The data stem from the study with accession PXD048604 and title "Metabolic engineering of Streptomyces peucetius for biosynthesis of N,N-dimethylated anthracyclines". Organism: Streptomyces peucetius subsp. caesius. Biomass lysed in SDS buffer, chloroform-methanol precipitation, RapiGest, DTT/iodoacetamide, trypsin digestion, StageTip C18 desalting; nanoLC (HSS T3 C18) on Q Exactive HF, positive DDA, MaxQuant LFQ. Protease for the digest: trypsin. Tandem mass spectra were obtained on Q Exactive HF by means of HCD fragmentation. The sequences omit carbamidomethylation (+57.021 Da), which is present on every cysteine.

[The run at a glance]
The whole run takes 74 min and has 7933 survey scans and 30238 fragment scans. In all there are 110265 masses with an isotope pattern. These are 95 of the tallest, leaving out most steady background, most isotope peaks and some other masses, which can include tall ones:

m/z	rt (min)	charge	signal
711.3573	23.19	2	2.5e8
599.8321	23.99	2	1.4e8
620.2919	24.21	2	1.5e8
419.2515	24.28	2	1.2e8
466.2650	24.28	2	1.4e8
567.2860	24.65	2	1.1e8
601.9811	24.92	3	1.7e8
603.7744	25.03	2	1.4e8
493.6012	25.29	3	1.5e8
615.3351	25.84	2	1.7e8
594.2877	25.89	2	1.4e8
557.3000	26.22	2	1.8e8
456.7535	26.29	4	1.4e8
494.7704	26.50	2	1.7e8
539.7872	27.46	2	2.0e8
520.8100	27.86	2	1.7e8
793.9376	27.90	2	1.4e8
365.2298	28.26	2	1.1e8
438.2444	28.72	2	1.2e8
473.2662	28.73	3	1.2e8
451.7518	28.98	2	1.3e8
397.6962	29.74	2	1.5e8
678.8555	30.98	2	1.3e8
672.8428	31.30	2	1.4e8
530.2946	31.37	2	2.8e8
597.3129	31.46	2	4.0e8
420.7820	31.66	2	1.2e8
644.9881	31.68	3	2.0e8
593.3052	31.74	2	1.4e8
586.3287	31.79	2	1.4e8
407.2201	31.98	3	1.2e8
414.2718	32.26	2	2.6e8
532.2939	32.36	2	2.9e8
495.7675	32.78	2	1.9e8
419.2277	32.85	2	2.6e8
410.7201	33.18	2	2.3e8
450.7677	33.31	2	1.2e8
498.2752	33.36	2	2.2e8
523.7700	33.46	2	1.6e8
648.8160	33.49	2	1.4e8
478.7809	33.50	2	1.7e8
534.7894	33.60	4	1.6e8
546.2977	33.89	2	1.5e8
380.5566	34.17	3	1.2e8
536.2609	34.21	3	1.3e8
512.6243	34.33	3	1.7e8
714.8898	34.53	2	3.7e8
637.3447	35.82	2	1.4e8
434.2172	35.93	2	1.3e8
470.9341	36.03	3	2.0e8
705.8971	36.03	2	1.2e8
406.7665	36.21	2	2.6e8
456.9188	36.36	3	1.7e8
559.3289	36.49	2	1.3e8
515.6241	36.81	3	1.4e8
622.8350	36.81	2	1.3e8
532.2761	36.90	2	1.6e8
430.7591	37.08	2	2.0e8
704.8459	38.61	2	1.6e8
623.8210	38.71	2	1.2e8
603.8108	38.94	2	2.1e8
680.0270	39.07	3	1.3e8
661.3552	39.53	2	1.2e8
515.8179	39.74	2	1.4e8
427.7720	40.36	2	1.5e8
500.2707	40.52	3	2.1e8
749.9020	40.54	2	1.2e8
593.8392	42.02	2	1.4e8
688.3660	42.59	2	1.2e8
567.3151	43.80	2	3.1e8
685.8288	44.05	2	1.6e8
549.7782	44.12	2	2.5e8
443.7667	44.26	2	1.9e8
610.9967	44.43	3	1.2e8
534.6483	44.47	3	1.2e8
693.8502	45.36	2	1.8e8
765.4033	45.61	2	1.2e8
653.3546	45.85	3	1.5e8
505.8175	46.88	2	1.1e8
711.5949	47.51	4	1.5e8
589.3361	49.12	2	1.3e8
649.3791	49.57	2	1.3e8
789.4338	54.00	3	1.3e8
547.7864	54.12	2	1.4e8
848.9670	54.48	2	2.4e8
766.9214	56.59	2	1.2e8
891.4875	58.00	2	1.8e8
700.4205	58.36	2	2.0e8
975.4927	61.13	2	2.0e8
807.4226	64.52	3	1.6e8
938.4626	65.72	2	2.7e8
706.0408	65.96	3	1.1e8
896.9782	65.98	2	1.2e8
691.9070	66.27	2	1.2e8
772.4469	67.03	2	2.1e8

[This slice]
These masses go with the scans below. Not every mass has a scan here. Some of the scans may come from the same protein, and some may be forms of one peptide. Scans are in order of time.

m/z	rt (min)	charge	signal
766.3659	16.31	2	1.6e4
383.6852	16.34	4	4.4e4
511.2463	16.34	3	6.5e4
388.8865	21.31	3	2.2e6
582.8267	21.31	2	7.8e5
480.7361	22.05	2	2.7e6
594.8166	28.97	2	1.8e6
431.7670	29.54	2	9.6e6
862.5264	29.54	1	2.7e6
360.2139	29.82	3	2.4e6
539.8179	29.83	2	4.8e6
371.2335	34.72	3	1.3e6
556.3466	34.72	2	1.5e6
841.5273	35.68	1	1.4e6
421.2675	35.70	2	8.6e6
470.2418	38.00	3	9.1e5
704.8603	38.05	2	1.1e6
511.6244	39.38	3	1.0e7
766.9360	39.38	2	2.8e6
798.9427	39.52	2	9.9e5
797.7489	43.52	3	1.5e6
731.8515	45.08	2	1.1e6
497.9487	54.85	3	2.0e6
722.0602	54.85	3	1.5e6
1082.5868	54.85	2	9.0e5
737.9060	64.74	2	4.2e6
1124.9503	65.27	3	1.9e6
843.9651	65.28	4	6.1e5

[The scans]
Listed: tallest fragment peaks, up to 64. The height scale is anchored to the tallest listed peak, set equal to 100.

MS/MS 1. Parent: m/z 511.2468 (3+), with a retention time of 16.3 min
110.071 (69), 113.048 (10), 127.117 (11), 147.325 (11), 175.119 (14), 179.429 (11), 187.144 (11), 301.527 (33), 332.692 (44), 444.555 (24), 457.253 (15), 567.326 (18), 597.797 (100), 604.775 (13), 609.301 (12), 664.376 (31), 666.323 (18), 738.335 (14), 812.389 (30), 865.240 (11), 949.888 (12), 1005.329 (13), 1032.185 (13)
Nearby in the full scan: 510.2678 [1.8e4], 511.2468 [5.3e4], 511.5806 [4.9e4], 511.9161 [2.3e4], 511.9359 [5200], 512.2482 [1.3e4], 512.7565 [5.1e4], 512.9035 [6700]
Explained peaks: 175.119 y1; 457.253 y4; 812.389 y7; 597.797 y10++; 666.323 y11++; 444.555 y11+++; 609.301 internal-PERPE; 110.071 immonium H
Peptide call: AEHPERPEEPGQR, probability 90%

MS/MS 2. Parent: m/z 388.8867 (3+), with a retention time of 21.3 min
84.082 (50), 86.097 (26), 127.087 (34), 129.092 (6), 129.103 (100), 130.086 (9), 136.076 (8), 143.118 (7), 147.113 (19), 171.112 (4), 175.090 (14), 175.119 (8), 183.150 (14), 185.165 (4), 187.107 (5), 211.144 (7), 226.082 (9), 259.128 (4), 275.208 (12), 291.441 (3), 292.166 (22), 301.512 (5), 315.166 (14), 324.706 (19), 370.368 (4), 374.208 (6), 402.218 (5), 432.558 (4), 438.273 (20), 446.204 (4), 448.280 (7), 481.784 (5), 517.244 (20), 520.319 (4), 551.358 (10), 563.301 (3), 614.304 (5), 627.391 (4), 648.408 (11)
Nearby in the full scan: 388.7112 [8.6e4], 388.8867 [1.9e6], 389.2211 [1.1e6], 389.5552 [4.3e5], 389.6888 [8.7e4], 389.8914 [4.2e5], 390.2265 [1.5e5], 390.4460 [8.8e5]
Explained peaks: 147.113 y1; 275.208 y2; 438.273 y3; 551.358 y4; 648.408 y5; 324.706 y5++; 481.784 y8++; 402.218 b4; 517.244 b5; 259.128 b5++; 614.304 b6; 129.103 y1-H2O; 130.086 y1-NH3; 175.090 a2; 315.166 internal-KAD; 374.208 internal-PLY; 84.082 immonium K-NH3; 86.097 immonium L/I; 136.076 immonium Y
Peptide call: AMKADPLYKK, probability 99%

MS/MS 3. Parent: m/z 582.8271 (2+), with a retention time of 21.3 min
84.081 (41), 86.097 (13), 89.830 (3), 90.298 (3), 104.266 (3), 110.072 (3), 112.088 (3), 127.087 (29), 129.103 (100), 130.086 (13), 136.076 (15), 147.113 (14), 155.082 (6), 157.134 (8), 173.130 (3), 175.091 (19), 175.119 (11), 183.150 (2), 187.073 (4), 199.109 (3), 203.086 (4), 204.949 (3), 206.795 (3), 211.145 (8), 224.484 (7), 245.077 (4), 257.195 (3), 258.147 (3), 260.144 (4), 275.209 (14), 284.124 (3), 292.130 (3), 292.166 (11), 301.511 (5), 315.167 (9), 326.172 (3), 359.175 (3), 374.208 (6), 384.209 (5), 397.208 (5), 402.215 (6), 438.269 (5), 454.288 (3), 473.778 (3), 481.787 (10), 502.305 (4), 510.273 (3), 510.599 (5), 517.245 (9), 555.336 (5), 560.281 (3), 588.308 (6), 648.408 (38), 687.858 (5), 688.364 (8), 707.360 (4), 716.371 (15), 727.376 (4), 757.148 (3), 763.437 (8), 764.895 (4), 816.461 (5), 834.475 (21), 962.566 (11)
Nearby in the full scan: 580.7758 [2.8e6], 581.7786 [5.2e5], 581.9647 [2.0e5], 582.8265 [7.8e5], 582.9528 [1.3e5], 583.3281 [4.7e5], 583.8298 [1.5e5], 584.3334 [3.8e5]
The same neutral mass as scan 2, at another charge and at about the same time. Recurring here: scan 2's b4, b5, y1, y2, y3, y5 and y8++.
Explained peaks: 147.113 y1; 275.209 y2; 438.269 y3; 648.408 y5; 763.437 y6; 834.475 y7; 962.566 y8; 481.787 y8++; 203.086 b2; 402.215 b4; 517.245 b5; 727.376 b7; 129.103 y1-H2O; 130.086 y1-NH3; 257.195 y2-H2O; 816.461 y7-H2O; 384.209 b4-H2O; 175.091 a2; 284.124 internal-ADP; 315.167 internal-KAD; 326.172 internal-DPL; 374.208 internal-PLY; 397.208 internal-ADPL; 502.305 internal-PLYK; 84.081 immonium K-NH3; 86.097 immonium L/I; 136.076 immonium Y
Peptide call: AMKADPLYKK, probability 99%

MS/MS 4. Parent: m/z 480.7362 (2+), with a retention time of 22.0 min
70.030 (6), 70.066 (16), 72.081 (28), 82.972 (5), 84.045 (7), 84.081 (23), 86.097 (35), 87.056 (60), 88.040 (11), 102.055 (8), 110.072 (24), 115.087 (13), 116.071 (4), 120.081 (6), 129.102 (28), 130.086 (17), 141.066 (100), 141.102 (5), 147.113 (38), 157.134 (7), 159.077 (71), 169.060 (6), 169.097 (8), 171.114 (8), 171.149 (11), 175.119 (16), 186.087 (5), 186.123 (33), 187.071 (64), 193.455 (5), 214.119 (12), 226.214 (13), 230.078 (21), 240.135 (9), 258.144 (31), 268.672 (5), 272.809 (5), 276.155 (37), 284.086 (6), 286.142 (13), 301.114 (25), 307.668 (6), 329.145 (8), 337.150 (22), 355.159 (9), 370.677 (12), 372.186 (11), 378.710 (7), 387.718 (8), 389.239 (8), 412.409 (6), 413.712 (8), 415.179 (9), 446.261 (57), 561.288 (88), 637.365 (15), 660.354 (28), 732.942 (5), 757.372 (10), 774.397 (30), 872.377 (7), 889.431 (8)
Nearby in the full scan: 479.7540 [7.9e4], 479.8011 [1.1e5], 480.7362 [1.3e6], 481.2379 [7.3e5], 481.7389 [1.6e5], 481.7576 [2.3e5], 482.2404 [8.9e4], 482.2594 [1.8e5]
Explained peaks: 147.113 y1; 276.155 y2; 389.239 y3; 446.261 y4; 561.288 y5; 660.354 y6; 774.397 y7; 889.431 y8; 187.071 b2; 301.114 b3; 129.102 y1-H2O; 130.086 y1-NH3; 258.144 y2-H2O; 757.372 y7-NH3; 169.060 b2-H2O; 284.086 b3-NH3; 159.077 a2; 171.114 internal-GL; 186.123 internal-NV-CO; 214.119 internal-NV; 230.078 internal-DN; 286.142 internal-DGL; 329.145 internal-DNV; 72.081 immonium V; 84.045 immonium E-H2O; 84.081 immonium K-NH3; 86.097 immonium L/I; 87.056 immonium N; 88.040 immonium D; 102.055 immonium E
Peptide call: ADNVDGLEK, probability 99%

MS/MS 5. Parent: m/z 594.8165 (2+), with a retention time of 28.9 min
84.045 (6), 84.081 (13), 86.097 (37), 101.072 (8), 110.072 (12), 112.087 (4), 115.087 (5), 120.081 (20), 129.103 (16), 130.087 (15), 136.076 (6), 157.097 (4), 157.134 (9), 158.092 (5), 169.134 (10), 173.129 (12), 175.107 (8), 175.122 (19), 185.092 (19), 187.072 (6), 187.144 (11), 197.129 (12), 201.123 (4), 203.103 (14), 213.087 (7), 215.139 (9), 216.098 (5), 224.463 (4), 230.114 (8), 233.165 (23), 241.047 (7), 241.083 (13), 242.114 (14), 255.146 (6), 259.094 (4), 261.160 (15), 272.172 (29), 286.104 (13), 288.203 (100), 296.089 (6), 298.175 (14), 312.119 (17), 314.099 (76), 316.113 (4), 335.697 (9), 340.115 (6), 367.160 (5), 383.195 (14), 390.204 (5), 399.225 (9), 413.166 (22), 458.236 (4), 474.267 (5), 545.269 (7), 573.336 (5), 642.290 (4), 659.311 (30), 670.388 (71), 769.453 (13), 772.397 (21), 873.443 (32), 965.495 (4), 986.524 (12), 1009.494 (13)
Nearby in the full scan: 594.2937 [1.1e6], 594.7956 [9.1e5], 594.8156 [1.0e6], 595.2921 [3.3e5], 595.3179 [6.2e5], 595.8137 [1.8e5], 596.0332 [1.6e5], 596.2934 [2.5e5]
Explained peaks: 175.122 y1; 272.172 y2; 458.236 y4; 545.269 y5; 659.311 y6; 772.397 y7; 873.443 y8; 986.524 y9; 203.103 b2; 158.092 y1-NH3; 255.146 y2-NH3; 642.290 y6-NH3; 185.092 b2-H2O; 298.175 b3-H2O; 399.225 b4-H2O; 175.107 a2; 84.045 immonium E-H2O; 86.097 immonium L/I; 112.087 immonium R-NH3
Peptide call: TTLTINSGEPR, probability 99%

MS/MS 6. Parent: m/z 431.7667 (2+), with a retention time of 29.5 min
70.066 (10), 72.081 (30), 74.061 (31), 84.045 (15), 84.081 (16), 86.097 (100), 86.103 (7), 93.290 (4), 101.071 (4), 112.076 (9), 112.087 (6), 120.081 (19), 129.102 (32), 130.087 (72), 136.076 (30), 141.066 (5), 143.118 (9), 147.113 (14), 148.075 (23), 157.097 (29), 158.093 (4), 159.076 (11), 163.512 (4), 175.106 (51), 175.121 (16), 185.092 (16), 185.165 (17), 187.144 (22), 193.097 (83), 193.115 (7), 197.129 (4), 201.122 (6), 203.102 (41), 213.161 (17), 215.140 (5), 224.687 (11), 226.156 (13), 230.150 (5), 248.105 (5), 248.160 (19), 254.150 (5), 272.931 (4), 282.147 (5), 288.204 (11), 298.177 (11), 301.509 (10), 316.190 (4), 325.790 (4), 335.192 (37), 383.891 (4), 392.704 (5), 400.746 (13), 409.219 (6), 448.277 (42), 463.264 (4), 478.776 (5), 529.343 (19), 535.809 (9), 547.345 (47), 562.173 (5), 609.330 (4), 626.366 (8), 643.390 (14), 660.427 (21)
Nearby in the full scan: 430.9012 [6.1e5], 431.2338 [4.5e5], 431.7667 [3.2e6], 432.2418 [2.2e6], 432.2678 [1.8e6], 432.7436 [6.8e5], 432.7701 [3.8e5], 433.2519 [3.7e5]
Explained peaks: 147.113 y1; 248.160 y2; 335.192 y3; 448.277 y4; 547.345 y5; 660.427 y6; 203.102 b2; 316.190 b3; 129.102 y1-H2O; 130.087 y1-NH3; 230.150 y2-H2O; 185.092 b2-H2O; 298.177 b3-H2O; 74.061 a1; 175.106 a2; 185.165 internal-IV-CO; 187.144 internal-TI-CO; 197.129 internal-TI-H2O; 201.122 internal-LS; 213.161 internal-IV; 215.140 internal-TI; 72.081 immonium V; 84.081 immonium K-NH3; 86.097 immonium L/I
Peptide call: TTIVLSTK, probability 99%

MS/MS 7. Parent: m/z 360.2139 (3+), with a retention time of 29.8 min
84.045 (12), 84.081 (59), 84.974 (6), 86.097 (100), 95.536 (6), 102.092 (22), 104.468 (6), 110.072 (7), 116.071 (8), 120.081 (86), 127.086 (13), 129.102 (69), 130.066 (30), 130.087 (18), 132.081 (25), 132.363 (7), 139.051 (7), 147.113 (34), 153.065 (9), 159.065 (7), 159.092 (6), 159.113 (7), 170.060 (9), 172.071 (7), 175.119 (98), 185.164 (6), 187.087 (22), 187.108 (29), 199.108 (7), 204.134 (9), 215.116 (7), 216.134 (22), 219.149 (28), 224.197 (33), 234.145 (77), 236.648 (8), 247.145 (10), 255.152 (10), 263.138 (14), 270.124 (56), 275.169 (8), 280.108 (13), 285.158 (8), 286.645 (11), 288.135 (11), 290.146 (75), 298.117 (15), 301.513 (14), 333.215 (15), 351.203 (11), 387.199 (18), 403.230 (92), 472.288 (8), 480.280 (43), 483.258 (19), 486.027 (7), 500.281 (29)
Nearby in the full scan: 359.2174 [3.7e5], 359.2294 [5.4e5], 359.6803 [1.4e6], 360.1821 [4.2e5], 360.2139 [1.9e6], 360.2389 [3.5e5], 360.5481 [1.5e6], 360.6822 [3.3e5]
Explained peaks: 147.113 y1; 234.145 y2; 333.215 y3; 480.280 y4; 216.134 b2; 387.199 b4; 500.281 b5; 129.102 y1-H2O; 130.087 y1-NH3; 199.108 b2-NH3; 483.258 b5-NH3; 472.288 a5; 285.158 internal-GNL; 84.081 immonium K-NH3; 86.097 immonium L/I; 120.081 immonium F
Peptide call: SKGNLVFVSK, probability 99%

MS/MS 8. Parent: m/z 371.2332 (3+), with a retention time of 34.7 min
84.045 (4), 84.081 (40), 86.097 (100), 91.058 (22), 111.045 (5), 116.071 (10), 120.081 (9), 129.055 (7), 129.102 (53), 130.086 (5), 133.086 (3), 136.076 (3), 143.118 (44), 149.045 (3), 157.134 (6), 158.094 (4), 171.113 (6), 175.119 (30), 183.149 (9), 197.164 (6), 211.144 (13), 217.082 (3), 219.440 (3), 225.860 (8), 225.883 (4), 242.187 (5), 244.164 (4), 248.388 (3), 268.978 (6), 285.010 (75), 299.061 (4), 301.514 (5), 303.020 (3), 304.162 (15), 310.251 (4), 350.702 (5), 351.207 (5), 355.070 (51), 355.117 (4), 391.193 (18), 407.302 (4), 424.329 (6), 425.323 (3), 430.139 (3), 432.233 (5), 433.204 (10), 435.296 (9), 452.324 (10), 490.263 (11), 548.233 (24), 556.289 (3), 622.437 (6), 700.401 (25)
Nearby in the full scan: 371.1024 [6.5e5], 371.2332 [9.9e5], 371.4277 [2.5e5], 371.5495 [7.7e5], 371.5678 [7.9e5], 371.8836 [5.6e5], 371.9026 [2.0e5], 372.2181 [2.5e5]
Explained peaks: 175.119 y1; 304.162 y2; 391.193 y3; 490.263 y4; 700.401 y6; 350.702 y6++; 171.113 b2; 158.094 y1-NH3; 143.118 a2; 452.324 internal-LIKP; 84.045 immonium E-H2O; 84.081 immonium K-NH3; 86.097 immonium L/I
Peptide call: GLIKPLVSER, probability 99%

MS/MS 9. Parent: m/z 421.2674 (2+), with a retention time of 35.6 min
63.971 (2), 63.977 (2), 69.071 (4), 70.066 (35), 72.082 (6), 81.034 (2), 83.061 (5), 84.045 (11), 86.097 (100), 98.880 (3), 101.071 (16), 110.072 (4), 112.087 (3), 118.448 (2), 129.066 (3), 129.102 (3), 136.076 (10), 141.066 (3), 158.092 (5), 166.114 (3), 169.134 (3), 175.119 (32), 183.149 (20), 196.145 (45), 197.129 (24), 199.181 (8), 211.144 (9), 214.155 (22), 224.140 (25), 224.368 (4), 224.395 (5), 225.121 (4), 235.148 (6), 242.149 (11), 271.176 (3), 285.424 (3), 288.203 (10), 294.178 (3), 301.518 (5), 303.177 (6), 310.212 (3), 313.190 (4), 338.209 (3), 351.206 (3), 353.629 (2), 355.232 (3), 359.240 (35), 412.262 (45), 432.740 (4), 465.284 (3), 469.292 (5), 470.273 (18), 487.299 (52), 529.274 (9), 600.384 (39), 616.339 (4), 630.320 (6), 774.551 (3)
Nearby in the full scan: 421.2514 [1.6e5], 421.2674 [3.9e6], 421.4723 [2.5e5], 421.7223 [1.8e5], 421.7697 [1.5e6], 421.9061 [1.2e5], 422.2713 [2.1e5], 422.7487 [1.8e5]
Explained peaks: 175.119 y1; 288.203 y2; 359.240 y3; 487.299 y4; 600.384 y5; 242.149 b2; 355.232 b3; 158.092 y1-NH3; 271.176 y2-NH3; 470.273 y4-NH3; 224.140 b2-H2O; 225.121 b2-NH3; 338.209 b3-NH3; 465.284 b4-H2O; 101.071 a1; 214.155 a2; 412.262 precursor-H2O++; 84.045 immonium Q-NH3; 86.097 immonium L/I; 112.087 immonium R-NH3
Peptide call: QLIQALR, probability 99%

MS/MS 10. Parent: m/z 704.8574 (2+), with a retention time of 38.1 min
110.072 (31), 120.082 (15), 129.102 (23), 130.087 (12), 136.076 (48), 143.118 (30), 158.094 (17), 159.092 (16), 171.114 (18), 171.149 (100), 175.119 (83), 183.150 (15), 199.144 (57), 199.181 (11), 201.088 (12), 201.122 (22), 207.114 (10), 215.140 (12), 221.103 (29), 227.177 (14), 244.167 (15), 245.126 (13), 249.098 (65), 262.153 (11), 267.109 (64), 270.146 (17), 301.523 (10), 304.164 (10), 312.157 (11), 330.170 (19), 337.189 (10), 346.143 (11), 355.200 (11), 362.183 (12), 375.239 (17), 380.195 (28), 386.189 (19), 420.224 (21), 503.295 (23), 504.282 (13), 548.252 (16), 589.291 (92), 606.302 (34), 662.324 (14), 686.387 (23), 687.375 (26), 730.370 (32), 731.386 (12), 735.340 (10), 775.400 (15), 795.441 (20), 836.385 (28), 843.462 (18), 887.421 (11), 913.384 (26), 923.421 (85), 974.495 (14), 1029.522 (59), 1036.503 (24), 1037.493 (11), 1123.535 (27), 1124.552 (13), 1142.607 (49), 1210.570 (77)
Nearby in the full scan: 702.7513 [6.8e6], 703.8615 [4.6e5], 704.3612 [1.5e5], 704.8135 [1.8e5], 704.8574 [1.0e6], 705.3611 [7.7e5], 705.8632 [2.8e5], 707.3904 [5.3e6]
Explained peaks: 175.119 y1; 262.153 y2; 420.224 y4; 606.302 y5; 735.340 y6; 836.385 y7; 923.421 y8; 1036.503 y9; 1123.535 y10; 1210.570 y11; 199.144 b2; 158.094 y1-NH3; 245.126 y2-NH3; 355.200 b4-H2O; 171.149 a2; 159.092 immonium W
Peptide call: VVSSLSTEWGTSR, probability 99%

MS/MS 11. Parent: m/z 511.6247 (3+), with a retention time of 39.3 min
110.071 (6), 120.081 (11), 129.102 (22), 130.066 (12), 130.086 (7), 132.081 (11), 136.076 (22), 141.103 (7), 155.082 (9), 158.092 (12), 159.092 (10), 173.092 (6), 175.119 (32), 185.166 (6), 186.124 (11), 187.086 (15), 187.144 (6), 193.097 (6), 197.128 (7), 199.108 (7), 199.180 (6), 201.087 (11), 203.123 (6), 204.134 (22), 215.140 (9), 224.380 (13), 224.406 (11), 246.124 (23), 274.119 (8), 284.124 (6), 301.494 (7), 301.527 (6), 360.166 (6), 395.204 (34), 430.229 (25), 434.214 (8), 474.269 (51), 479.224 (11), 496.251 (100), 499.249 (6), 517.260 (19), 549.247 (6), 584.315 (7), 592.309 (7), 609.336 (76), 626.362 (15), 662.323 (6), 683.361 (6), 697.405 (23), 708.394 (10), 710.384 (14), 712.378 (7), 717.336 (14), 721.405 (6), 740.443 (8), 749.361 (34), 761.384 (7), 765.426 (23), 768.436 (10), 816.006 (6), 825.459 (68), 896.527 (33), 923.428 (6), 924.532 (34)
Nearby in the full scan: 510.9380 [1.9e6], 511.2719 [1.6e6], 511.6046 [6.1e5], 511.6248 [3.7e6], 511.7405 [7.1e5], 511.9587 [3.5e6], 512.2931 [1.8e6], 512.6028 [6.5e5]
Explained peaks: 175.119 y1; 395.204 y3; 496.251 y4; 609.336 y5; 765.426 y7; 710.384 y13++; 626.362 b5; 697.405 b6; 768.436 b7; 825.459 b8; 924.532 b9; 158.092 y1-NH3; 479.224 y4-NH3; 592.309 y5-NH3; 740.443 a7; 896.527 a9; 173.092 internal-EA-CO; 187.144 internal-IT-CO; 197.128 internal-IT-H2O; 201.087 internal-EA; 215.140 internal-IT; 136.076 immonium Y
Peptide call: INRLEAAGVITGYR, probability 99%

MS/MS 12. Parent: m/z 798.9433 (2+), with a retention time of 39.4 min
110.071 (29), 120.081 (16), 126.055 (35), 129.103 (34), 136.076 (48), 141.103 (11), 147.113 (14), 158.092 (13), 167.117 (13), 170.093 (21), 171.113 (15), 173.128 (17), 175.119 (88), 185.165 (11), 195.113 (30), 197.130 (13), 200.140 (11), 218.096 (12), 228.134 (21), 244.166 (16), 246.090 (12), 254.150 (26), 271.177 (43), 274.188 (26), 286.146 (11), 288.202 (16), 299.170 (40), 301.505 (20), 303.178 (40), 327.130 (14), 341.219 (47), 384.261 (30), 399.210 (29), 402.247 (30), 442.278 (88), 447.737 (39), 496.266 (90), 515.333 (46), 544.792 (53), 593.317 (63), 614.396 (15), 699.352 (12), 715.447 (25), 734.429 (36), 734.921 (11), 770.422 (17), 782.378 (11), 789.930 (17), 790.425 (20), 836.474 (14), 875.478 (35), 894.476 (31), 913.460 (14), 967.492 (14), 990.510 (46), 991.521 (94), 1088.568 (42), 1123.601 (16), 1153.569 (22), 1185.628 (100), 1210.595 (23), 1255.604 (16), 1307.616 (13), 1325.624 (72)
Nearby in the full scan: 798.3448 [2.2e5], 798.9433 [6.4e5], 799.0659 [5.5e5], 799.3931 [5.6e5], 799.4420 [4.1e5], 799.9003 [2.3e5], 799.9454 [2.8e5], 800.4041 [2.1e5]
Explained peaks: 175.119 y1; 274.188 y2; 894.476 y8; 447.737 y8++; 991.521 y9; 496.266 y9++; 1088.568 y10; 544.792 y10++; 1185.628 y11; 593.317 y11++; 171.113 b2; 228.134 b3; 299.170 b4; 158.092 y1-NH3; 200.140 a3; 271.177 a4; 789.930 precursor-H2O++; 790.425 precursor-NH3++
Peptide call: LGGALPPPPPPAEEVR, probability 99%

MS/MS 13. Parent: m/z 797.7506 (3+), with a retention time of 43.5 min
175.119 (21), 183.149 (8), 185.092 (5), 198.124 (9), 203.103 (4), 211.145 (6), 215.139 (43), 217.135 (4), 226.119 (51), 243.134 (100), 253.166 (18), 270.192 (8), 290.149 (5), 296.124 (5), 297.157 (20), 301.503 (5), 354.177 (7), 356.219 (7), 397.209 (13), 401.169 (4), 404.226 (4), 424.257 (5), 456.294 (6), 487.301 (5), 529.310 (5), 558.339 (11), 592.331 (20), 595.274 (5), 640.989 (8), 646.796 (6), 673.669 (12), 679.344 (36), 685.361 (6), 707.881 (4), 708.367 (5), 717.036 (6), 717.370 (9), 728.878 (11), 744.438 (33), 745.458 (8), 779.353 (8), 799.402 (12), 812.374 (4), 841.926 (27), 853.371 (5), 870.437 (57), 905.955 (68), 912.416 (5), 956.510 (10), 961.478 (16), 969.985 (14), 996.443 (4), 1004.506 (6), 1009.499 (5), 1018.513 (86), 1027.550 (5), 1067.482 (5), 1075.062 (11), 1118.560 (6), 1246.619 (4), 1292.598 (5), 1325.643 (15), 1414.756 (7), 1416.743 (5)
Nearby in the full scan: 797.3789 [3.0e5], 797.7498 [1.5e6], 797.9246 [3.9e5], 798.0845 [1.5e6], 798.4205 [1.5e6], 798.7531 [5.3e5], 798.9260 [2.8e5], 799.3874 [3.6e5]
Explained peaks: 175.119 y1; 487.301 y5; 558.339 y6; 744.438 y8; 956.510 y10; 1027.550 y11; 592.331 y12++; 685.361 y14++; 728.878 y15++; 841.926 y17++; 870.437 y18++; 905.955 y19++; 969.985 y20++; 1018.513 y21++; 679.344 y21+++; 1075.062 y22++; 717.036 y22+++; 243.134 b2; 356.219 b3; 961.478 y20-NH3++; 1009.499 y21-H2O++; 1004.506 b10-H2O; 215.139 a2; 183.149 internal-LP-CO; 198.124 internal-PQ-CO; 211.145 internal-LP; 226.119 internal-PQ; 297.157 internal-PQA; 354.177 internal-PQAG; 717.370 y22+++ M+1
Peptide call: IELPQAGPESADRAPDSVAGIAAR, probability 99%

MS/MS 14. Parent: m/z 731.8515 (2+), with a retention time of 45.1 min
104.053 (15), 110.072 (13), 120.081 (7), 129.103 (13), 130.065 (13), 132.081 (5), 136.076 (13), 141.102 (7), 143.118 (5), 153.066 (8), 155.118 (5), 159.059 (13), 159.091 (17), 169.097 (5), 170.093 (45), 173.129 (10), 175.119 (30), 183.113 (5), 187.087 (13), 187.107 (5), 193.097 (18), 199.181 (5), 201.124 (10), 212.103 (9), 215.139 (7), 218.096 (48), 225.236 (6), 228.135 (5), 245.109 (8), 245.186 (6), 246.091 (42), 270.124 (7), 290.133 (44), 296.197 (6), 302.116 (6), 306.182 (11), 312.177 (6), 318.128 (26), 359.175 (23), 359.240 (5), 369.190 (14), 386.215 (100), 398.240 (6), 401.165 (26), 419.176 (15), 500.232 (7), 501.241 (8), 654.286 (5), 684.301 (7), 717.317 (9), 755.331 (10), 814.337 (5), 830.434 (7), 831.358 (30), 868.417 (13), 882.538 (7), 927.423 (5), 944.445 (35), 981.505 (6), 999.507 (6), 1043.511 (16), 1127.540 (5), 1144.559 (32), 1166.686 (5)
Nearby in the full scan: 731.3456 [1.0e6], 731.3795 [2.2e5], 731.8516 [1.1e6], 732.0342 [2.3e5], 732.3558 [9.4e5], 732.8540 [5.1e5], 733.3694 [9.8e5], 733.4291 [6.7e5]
Explained peaks: 175.119 y1; 386.215 y3; 501.241 y4; 717.317 y6; 831.358 y7; 944.445 y8; 1043.511 y9; 1144.559 y10; 318.128 b2; 419.176 b3; 369.190 y3-NH3; 814.337 y7-NH3; 927.423 y8-NH3; 1127.540 y10-NH3; 401.165 b3-H2O; 500.232 b4-H2O; 290.133 a2; 173.129 internal-TV-CO; 183.113 internal-TV-H2O; 201.124 internal-TV; 212.103 internal-PN; 228.135 internal-LN; 104.053 immonium M; 159.091 immonium W
Peptide call: MWTVLNSEDPNR selected as M+1, probability 90%

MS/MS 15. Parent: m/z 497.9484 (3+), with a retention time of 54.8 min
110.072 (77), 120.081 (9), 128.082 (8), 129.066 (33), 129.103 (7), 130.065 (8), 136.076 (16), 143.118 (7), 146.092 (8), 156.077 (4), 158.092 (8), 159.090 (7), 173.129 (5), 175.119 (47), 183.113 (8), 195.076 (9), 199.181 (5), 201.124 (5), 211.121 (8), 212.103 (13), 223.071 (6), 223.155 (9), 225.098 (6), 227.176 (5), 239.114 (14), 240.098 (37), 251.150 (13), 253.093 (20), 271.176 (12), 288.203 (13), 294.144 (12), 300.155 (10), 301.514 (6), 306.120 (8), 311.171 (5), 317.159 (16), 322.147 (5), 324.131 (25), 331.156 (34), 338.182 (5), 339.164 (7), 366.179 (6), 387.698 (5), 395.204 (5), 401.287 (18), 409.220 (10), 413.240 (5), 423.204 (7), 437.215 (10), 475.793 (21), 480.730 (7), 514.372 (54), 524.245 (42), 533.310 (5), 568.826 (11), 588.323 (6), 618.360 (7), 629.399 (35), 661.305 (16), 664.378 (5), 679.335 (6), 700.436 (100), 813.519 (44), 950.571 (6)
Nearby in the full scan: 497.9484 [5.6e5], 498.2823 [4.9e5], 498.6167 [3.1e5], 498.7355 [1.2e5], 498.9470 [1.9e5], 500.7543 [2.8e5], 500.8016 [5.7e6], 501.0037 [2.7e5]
Explained peaks: 175.119 y1; 288.203 y2; 401.287 y3; 514.372 y4; 629.399 y5; 700.436 y6; 813.519 y7; 950.571 y8; 475.793 y8++; 533.310 y9++; 568.826 y10++; 618.360 y11++; 158.092 y1-NH3; 271.176 y2-NH3; 239.114 b2-H2O; 240.098 b2-NH3; 338.182 b3-H2O; 339.164 b3-NH3; 409.220 b4-H2O; 524.245 b5-H2O; 661.305 b6-H2O; 331.156 b6-H2O++; 387.698 b7-H2O++; 480.730 b9-H2O++; 199.181 internal-LL-CO; 223.155 internal-HL-CO; 225.098 internal-DH-CO; 227.176 internal-LL; 251.150 internal-HL; 253.093 internal-DH; 300.155 internal-LAD; 324.131 internal-ADH; 366.179 internal-DHL; 413.240 internal-LADL; 437.215 internal-ADHL; 110.072 immonium H
Peptide call: QQVADHLADLLLR, probability 99%

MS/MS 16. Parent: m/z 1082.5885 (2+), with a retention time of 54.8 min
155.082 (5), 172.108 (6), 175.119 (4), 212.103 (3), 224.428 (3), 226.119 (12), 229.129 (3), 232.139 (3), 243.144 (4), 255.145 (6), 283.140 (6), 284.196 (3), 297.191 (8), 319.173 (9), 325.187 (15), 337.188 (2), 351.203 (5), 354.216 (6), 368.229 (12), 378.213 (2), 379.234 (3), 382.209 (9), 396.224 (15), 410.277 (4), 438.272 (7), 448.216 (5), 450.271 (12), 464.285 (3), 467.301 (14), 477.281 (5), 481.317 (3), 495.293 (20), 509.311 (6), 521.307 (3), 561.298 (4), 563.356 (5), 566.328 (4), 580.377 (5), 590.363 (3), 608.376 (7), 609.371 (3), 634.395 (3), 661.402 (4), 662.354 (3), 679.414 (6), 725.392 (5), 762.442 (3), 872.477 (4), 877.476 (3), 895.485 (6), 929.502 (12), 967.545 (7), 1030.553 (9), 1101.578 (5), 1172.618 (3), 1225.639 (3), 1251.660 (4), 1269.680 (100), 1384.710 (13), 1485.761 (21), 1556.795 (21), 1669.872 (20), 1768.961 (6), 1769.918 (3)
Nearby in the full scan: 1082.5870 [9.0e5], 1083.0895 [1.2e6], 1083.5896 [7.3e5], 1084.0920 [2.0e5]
Explained peaks: 175.119 y1; 232.139 y2; 319.173 y3; 448.216 y4; 561.298 y5; 662.354 y6; 872.477 y8; 929.502 y9; 1030.553 y10; 1101.578 y11; 1172.618 y12; 1269.680 y13; 1384.710 y14; 1485.761 y15; 1556.795 y16; 1669.872 y17; 1768.961 y18; 325.187 b4; 396.224 b5; 495.293 b6; 608.376 b7; 679.414 b8; 895.485 b10; 1251.660 y13-H2O; 378.213 b5-H2O; 477.281 b6-H2O; 590.363 b7-H2O; 661.402 b8-H2O; 762.442 b9-H2O; 877.476 b10-H2O; 297.191 a4; 368.229 a5; 467.301 a6; 155.082 internal-GP; 212.103 internal-GPG; 226.119 internal-PGA; 283.140 internal-GPGA; 284.196 internal-AVL; 438.272 internal-PGAVL; 509.311 internal-PGAVLA
Peptide call: LGPGAVLATDPAATGPLTIESGR, probability 99%

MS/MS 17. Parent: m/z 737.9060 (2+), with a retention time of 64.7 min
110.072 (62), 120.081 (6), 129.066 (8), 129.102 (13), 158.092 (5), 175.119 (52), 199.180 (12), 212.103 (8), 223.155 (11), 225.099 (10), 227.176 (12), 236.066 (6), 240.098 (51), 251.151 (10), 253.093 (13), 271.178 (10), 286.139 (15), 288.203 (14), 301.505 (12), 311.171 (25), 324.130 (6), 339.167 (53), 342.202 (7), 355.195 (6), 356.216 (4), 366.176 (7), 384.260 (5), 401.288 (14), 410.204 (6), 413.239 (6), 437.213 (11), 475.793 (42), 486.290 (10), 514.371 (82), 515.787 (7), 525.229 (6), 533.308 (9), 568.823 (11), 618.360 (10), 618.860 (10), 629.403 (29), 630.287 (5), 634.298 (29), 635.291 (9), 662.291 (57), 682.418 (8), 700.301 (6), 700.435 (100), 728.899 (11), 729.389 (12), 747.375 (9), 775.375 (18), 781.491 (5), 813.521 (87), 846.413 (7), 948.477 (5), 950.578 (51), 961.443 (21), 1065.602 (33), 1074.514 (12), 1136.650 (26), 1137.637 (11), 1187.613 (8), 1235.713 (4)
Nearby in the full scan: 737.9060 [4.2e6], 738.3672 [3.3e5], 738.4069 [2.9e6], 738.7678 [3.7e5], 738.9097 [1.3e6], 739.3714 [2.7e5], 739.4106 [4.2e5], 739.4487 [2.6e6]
Against scan 15, the neutral mass is about 17.03 Da lighter. Shared peaks include scan 15's y5, y6, y7, y8, y8++, y9++, y10++ and y11++.
Explained peaks: 175.119 y1; 288.203 y2; 401.288 y3; 514.371 y4; 629.403 y5; 700.435 y6; 813.521 y7; 950.578 y8; 475.793 y8++; 1065.602 y9; 533.308 y9++; 1136.650 y10; 568.823 y10++; 1235.713 y11; 618.360 y11++; 240.098 b2; 339.167 b3; 410.204 b4; 525.229 b5; 662.291 b6; 775.375 b7; 846.413 b8; 961.443 b9; 1074.514 b10; 1187.613 b11; 158.092 y1-NH3; 271.178 y2-NH3; 384.260 y3-NH3; 212.103 a2; 311.171 a3; 634.298 a6; 747.375 a7; 728.899 precursor-H2O++; 729.389 precursor-NH3++; 199.180 internal-LL-CO; 223.155 internal-HL-CO; 225.099 internal-DH-CO; 227.176 internal-LL; 251.151 internal-HL; 253.093 internal-DH; 286.139 internal-VAD; 324.130 internal-ADH; 342.202 internal-DLL; 366.176 internal-DHL; 413.239 internal-LADL; 437.213 internal-ADHL; 110.072 immonium H; 618.860 y11++ M+1
Peptide call: [Gln->pyro-Glu]-QQVADHLADLLLR, probability 99%

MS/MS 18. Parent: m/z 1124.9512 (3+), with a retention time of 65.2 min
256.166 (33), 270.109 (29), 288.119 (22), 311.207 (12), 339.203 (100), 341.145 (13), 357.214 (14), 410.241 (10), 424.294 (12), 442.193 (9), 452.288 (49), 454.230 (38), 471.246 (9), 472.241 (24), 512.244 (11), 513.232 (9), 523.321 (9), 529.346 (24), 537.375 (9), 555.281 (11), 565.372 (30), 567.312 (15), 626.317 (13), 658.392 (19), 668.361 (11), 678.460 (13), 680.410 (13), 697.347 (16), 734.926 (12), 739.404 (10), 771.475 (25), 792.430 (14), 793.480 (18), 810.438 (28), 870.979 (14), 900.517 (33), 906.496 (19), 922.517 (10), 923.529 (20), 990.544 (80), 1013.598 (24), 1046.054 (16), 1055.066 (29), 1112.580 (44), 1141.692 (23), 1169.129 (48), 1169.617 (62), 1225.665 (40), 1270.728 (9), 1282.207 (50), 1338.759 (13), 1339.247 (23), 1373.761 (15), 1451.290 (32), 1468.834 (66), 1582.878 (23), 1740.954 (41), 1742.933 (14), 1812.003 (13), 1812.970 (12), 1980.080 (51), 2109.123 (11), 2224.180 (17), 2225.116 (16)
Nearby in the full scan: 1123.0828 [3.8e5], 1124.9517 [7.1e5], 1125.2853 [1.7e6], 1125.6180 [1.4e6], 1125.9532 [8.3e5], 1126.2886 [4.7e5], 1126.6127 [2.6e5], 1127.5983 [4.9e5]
Explained peaks: 529.346 y4; 658.392 y5; 771.475 y6; 900.517 y7; 1013.598 y8; 1141.692 y9; 1270.728 y10; 1468.834 y12; 734.926 y12++; 1582.878 y13; 1740.954 y15; 870.979 y15++; 1812.003 y16; 906.496 y16++; 1980.080 y18; 990.544 y18++; 2109.123 y19; 1055.066 y19++; 2224.180 y20; 1112.580 y20++; 1169.129 y21++; 1225.665 y22++; 1282.207 y23++; 1338.759 y24++; 1451.290 y26++; 256.166 b3; 357.214 b4; 472.241 b5; 697.347 b7; 810.438 b8; 923.529 b9; 1046.054 y19-H2O++; 339.203 b4-H2O; 454.230 b5-H2O; 792.430 b8-H2O; 270.109 internal-ATD-H2O; 288.119 internal-ATD; 341.145 internal-DPQ; 442.193 internal-TDPQ; 452.288 internal-PQIL; 471.246 internal-LLDE; 512.244 internal-PAAGTN; 565.372 internal-PQILL; 678.460 internal-PQILLL
Peptide call: ALATDPQILLLDEPAAGTNPTEKLELEQLIR, probability 99%

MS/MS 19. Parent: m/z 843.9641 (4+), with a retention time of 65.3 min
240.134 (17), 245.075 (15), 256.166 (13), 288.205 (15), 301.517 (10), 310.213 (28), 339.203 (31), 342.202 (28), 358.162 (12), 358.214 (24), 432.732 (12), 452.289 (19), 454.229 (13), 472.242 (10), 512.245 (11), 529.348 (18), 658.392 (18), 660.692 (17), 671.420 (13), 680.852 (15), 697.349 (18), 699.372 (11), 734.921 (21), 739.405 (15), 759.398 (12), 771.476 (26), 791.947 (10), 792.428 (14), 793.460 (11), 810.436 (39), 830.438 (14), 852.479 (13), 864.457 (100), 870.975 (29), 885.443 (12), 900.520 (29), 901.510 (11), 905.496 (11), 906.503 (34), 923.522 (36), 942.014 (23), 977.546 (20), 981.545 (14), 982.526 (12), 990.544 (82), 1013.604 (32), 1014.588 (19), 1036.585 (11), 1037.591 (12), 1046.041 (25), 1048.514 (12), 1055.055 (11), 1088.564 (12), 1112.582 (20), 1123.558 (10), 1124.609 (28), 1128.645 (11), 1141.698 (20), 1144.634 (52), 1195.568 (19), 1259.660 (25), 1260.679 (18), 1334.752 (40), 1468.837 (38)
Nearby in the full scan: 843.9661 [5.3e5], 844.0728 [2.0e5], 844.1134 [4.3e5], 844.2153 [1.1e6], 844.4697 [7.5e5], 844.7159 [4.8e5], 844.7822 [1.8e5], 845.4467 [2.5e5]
The same neutral mass as scan 18, at another charge and at about the same time. The peaks in common include that scan's y9, y12, y12++, y15++, y16++, y18++, y19++ and y20++.
Explained peaks: 288.205 y2; 529.348 y4; 658.392 y5; 771.476 y6; 900.520 y7; 1013.604 y8; 1141.698 y9; 1468.837 y12; 734.921 y12++; 791.947 y13++; 870.975 y15++; 906.503 y16++; 942.014 y17++; 990.544 y18++; 660.692 y18+++; 1055.055 y19++; 1112.582 y20++; 256.166 b3; 472.242 b5; 697.349 b7; 810.436 b8; 923.522 b9; 981.545 y18-H2O++; 1046.041 y19-H2O++; 339.203 b4-H2O; 454.229 b5-H2O; 792.428 b8-H2O; 905.496 b9-H2O; 240.134 internal-PAA; 245.075 internal-DE; 342.202 internal-LLD; 358.162 internal-LDE; 452.289 internal-PQIL; 512.245 internal-PAAGTN
Peptide call: ALATDPQILLLDEPAAGTNPTEKLELEQLIR, probability 99%

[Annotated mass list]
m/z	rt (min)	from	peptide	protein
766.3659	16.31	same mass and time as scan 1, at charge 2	AEHPERPEEPGQR	-
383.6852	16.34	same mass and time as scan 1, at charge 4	AEHPERPEEPGQR	-
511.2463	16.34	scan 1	AEHPERPEEPGQR	-
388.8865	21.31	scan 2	AMKADPLYKK	-
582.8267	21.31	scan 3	AMKADPLYKK	-
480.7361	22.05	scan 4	ADNVDGLEK	Lrp/AsnC family transcriptional regulator (A0ABY6IBX4)
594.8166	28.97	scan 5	TTLTINSGEPR	-
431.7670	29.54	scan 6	TTIVLSTK	Lrp/AsnC family transcriptional regulator (A0ABY6IBX4)
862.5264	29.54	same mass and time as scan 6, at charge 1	TTIVLSTK	Lrp/AsnC family transcriptional regulator (A0ABY6IBX4)
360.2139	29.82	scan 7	SKGNLVFVSK	-
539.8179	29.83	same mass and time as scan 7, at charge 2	SKGNLVFVSK	-
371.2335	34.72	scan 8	GLIKPLVSER	-
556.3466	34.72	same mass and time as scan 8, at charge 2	GLIKPLVSER	-
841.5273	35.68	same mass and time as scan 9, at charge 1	QLIQALR	Lrp/AsnC family transcriptional regulator (A0ABY6IBX4)
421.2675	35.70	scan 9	QLIQALR	Lrp/AsnC family transcriptional regulator (A0ABY6IBX4)
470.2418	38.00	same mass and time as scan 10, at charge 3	VVSSLSTEWGTSR	-
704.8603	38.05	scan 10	VVSSLSTEWGTSR	-
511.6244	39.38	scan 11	INRLEAAGVITGYR	Lrp/AsnC family transcriptional regulator (A0ABY6IBX4)
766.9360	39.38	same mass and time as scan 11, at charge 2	INRLEAAGVITGYR	Lrp/AsnC family transcriptional regulator (A0ABY6IBX4)
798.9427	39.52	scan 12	LGGALPPPPPPAEEVR	-
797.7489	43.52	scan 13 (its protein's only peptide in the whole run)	IELPQAGPESADRAPDSVAGIAAR	Trypsin-like peptidase domain-containing protein (A0ABY6IB49) (rests on one peptide)
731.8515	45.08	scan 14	MWTVLNSEDPNR selected as M+1	-
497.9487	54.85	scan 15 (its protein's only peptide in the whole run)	QQVADHLADLLLR	TetR/AcrR family transcriptional regulator (A0ABY6I2R7) (rests on one peptide)
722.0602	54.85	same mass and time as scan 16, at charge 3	LGPGAVLATDPAATGPLTIESGR	-
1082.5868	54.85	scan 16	LGPGAVLATDPAATGPLTIESGR	-
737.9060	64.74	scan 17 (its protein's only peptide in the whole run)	[Gln->pyro-Glu]-QQVADHLADLLLR	TetR/AcrR family transcriptional regulator (A0ABY6I2R7) (rests on one peptide)
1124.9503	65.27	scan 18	ALATDPQILLLDEPAAGTNPTEKLELEQLIR	-
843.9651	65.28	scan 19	ALATDPQILLLDEPAAGTNPTEKLELEQLIR	-

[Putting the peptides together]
- Scans 4, 6, 9 and 11: 4 peptides of Lrp/AsnC family transcriptional regulator (OGH68_21075, A0ABY6IBX4). These scans cover residues 7-13, 38-51, 108-116 and 132-139 of its 151 residues.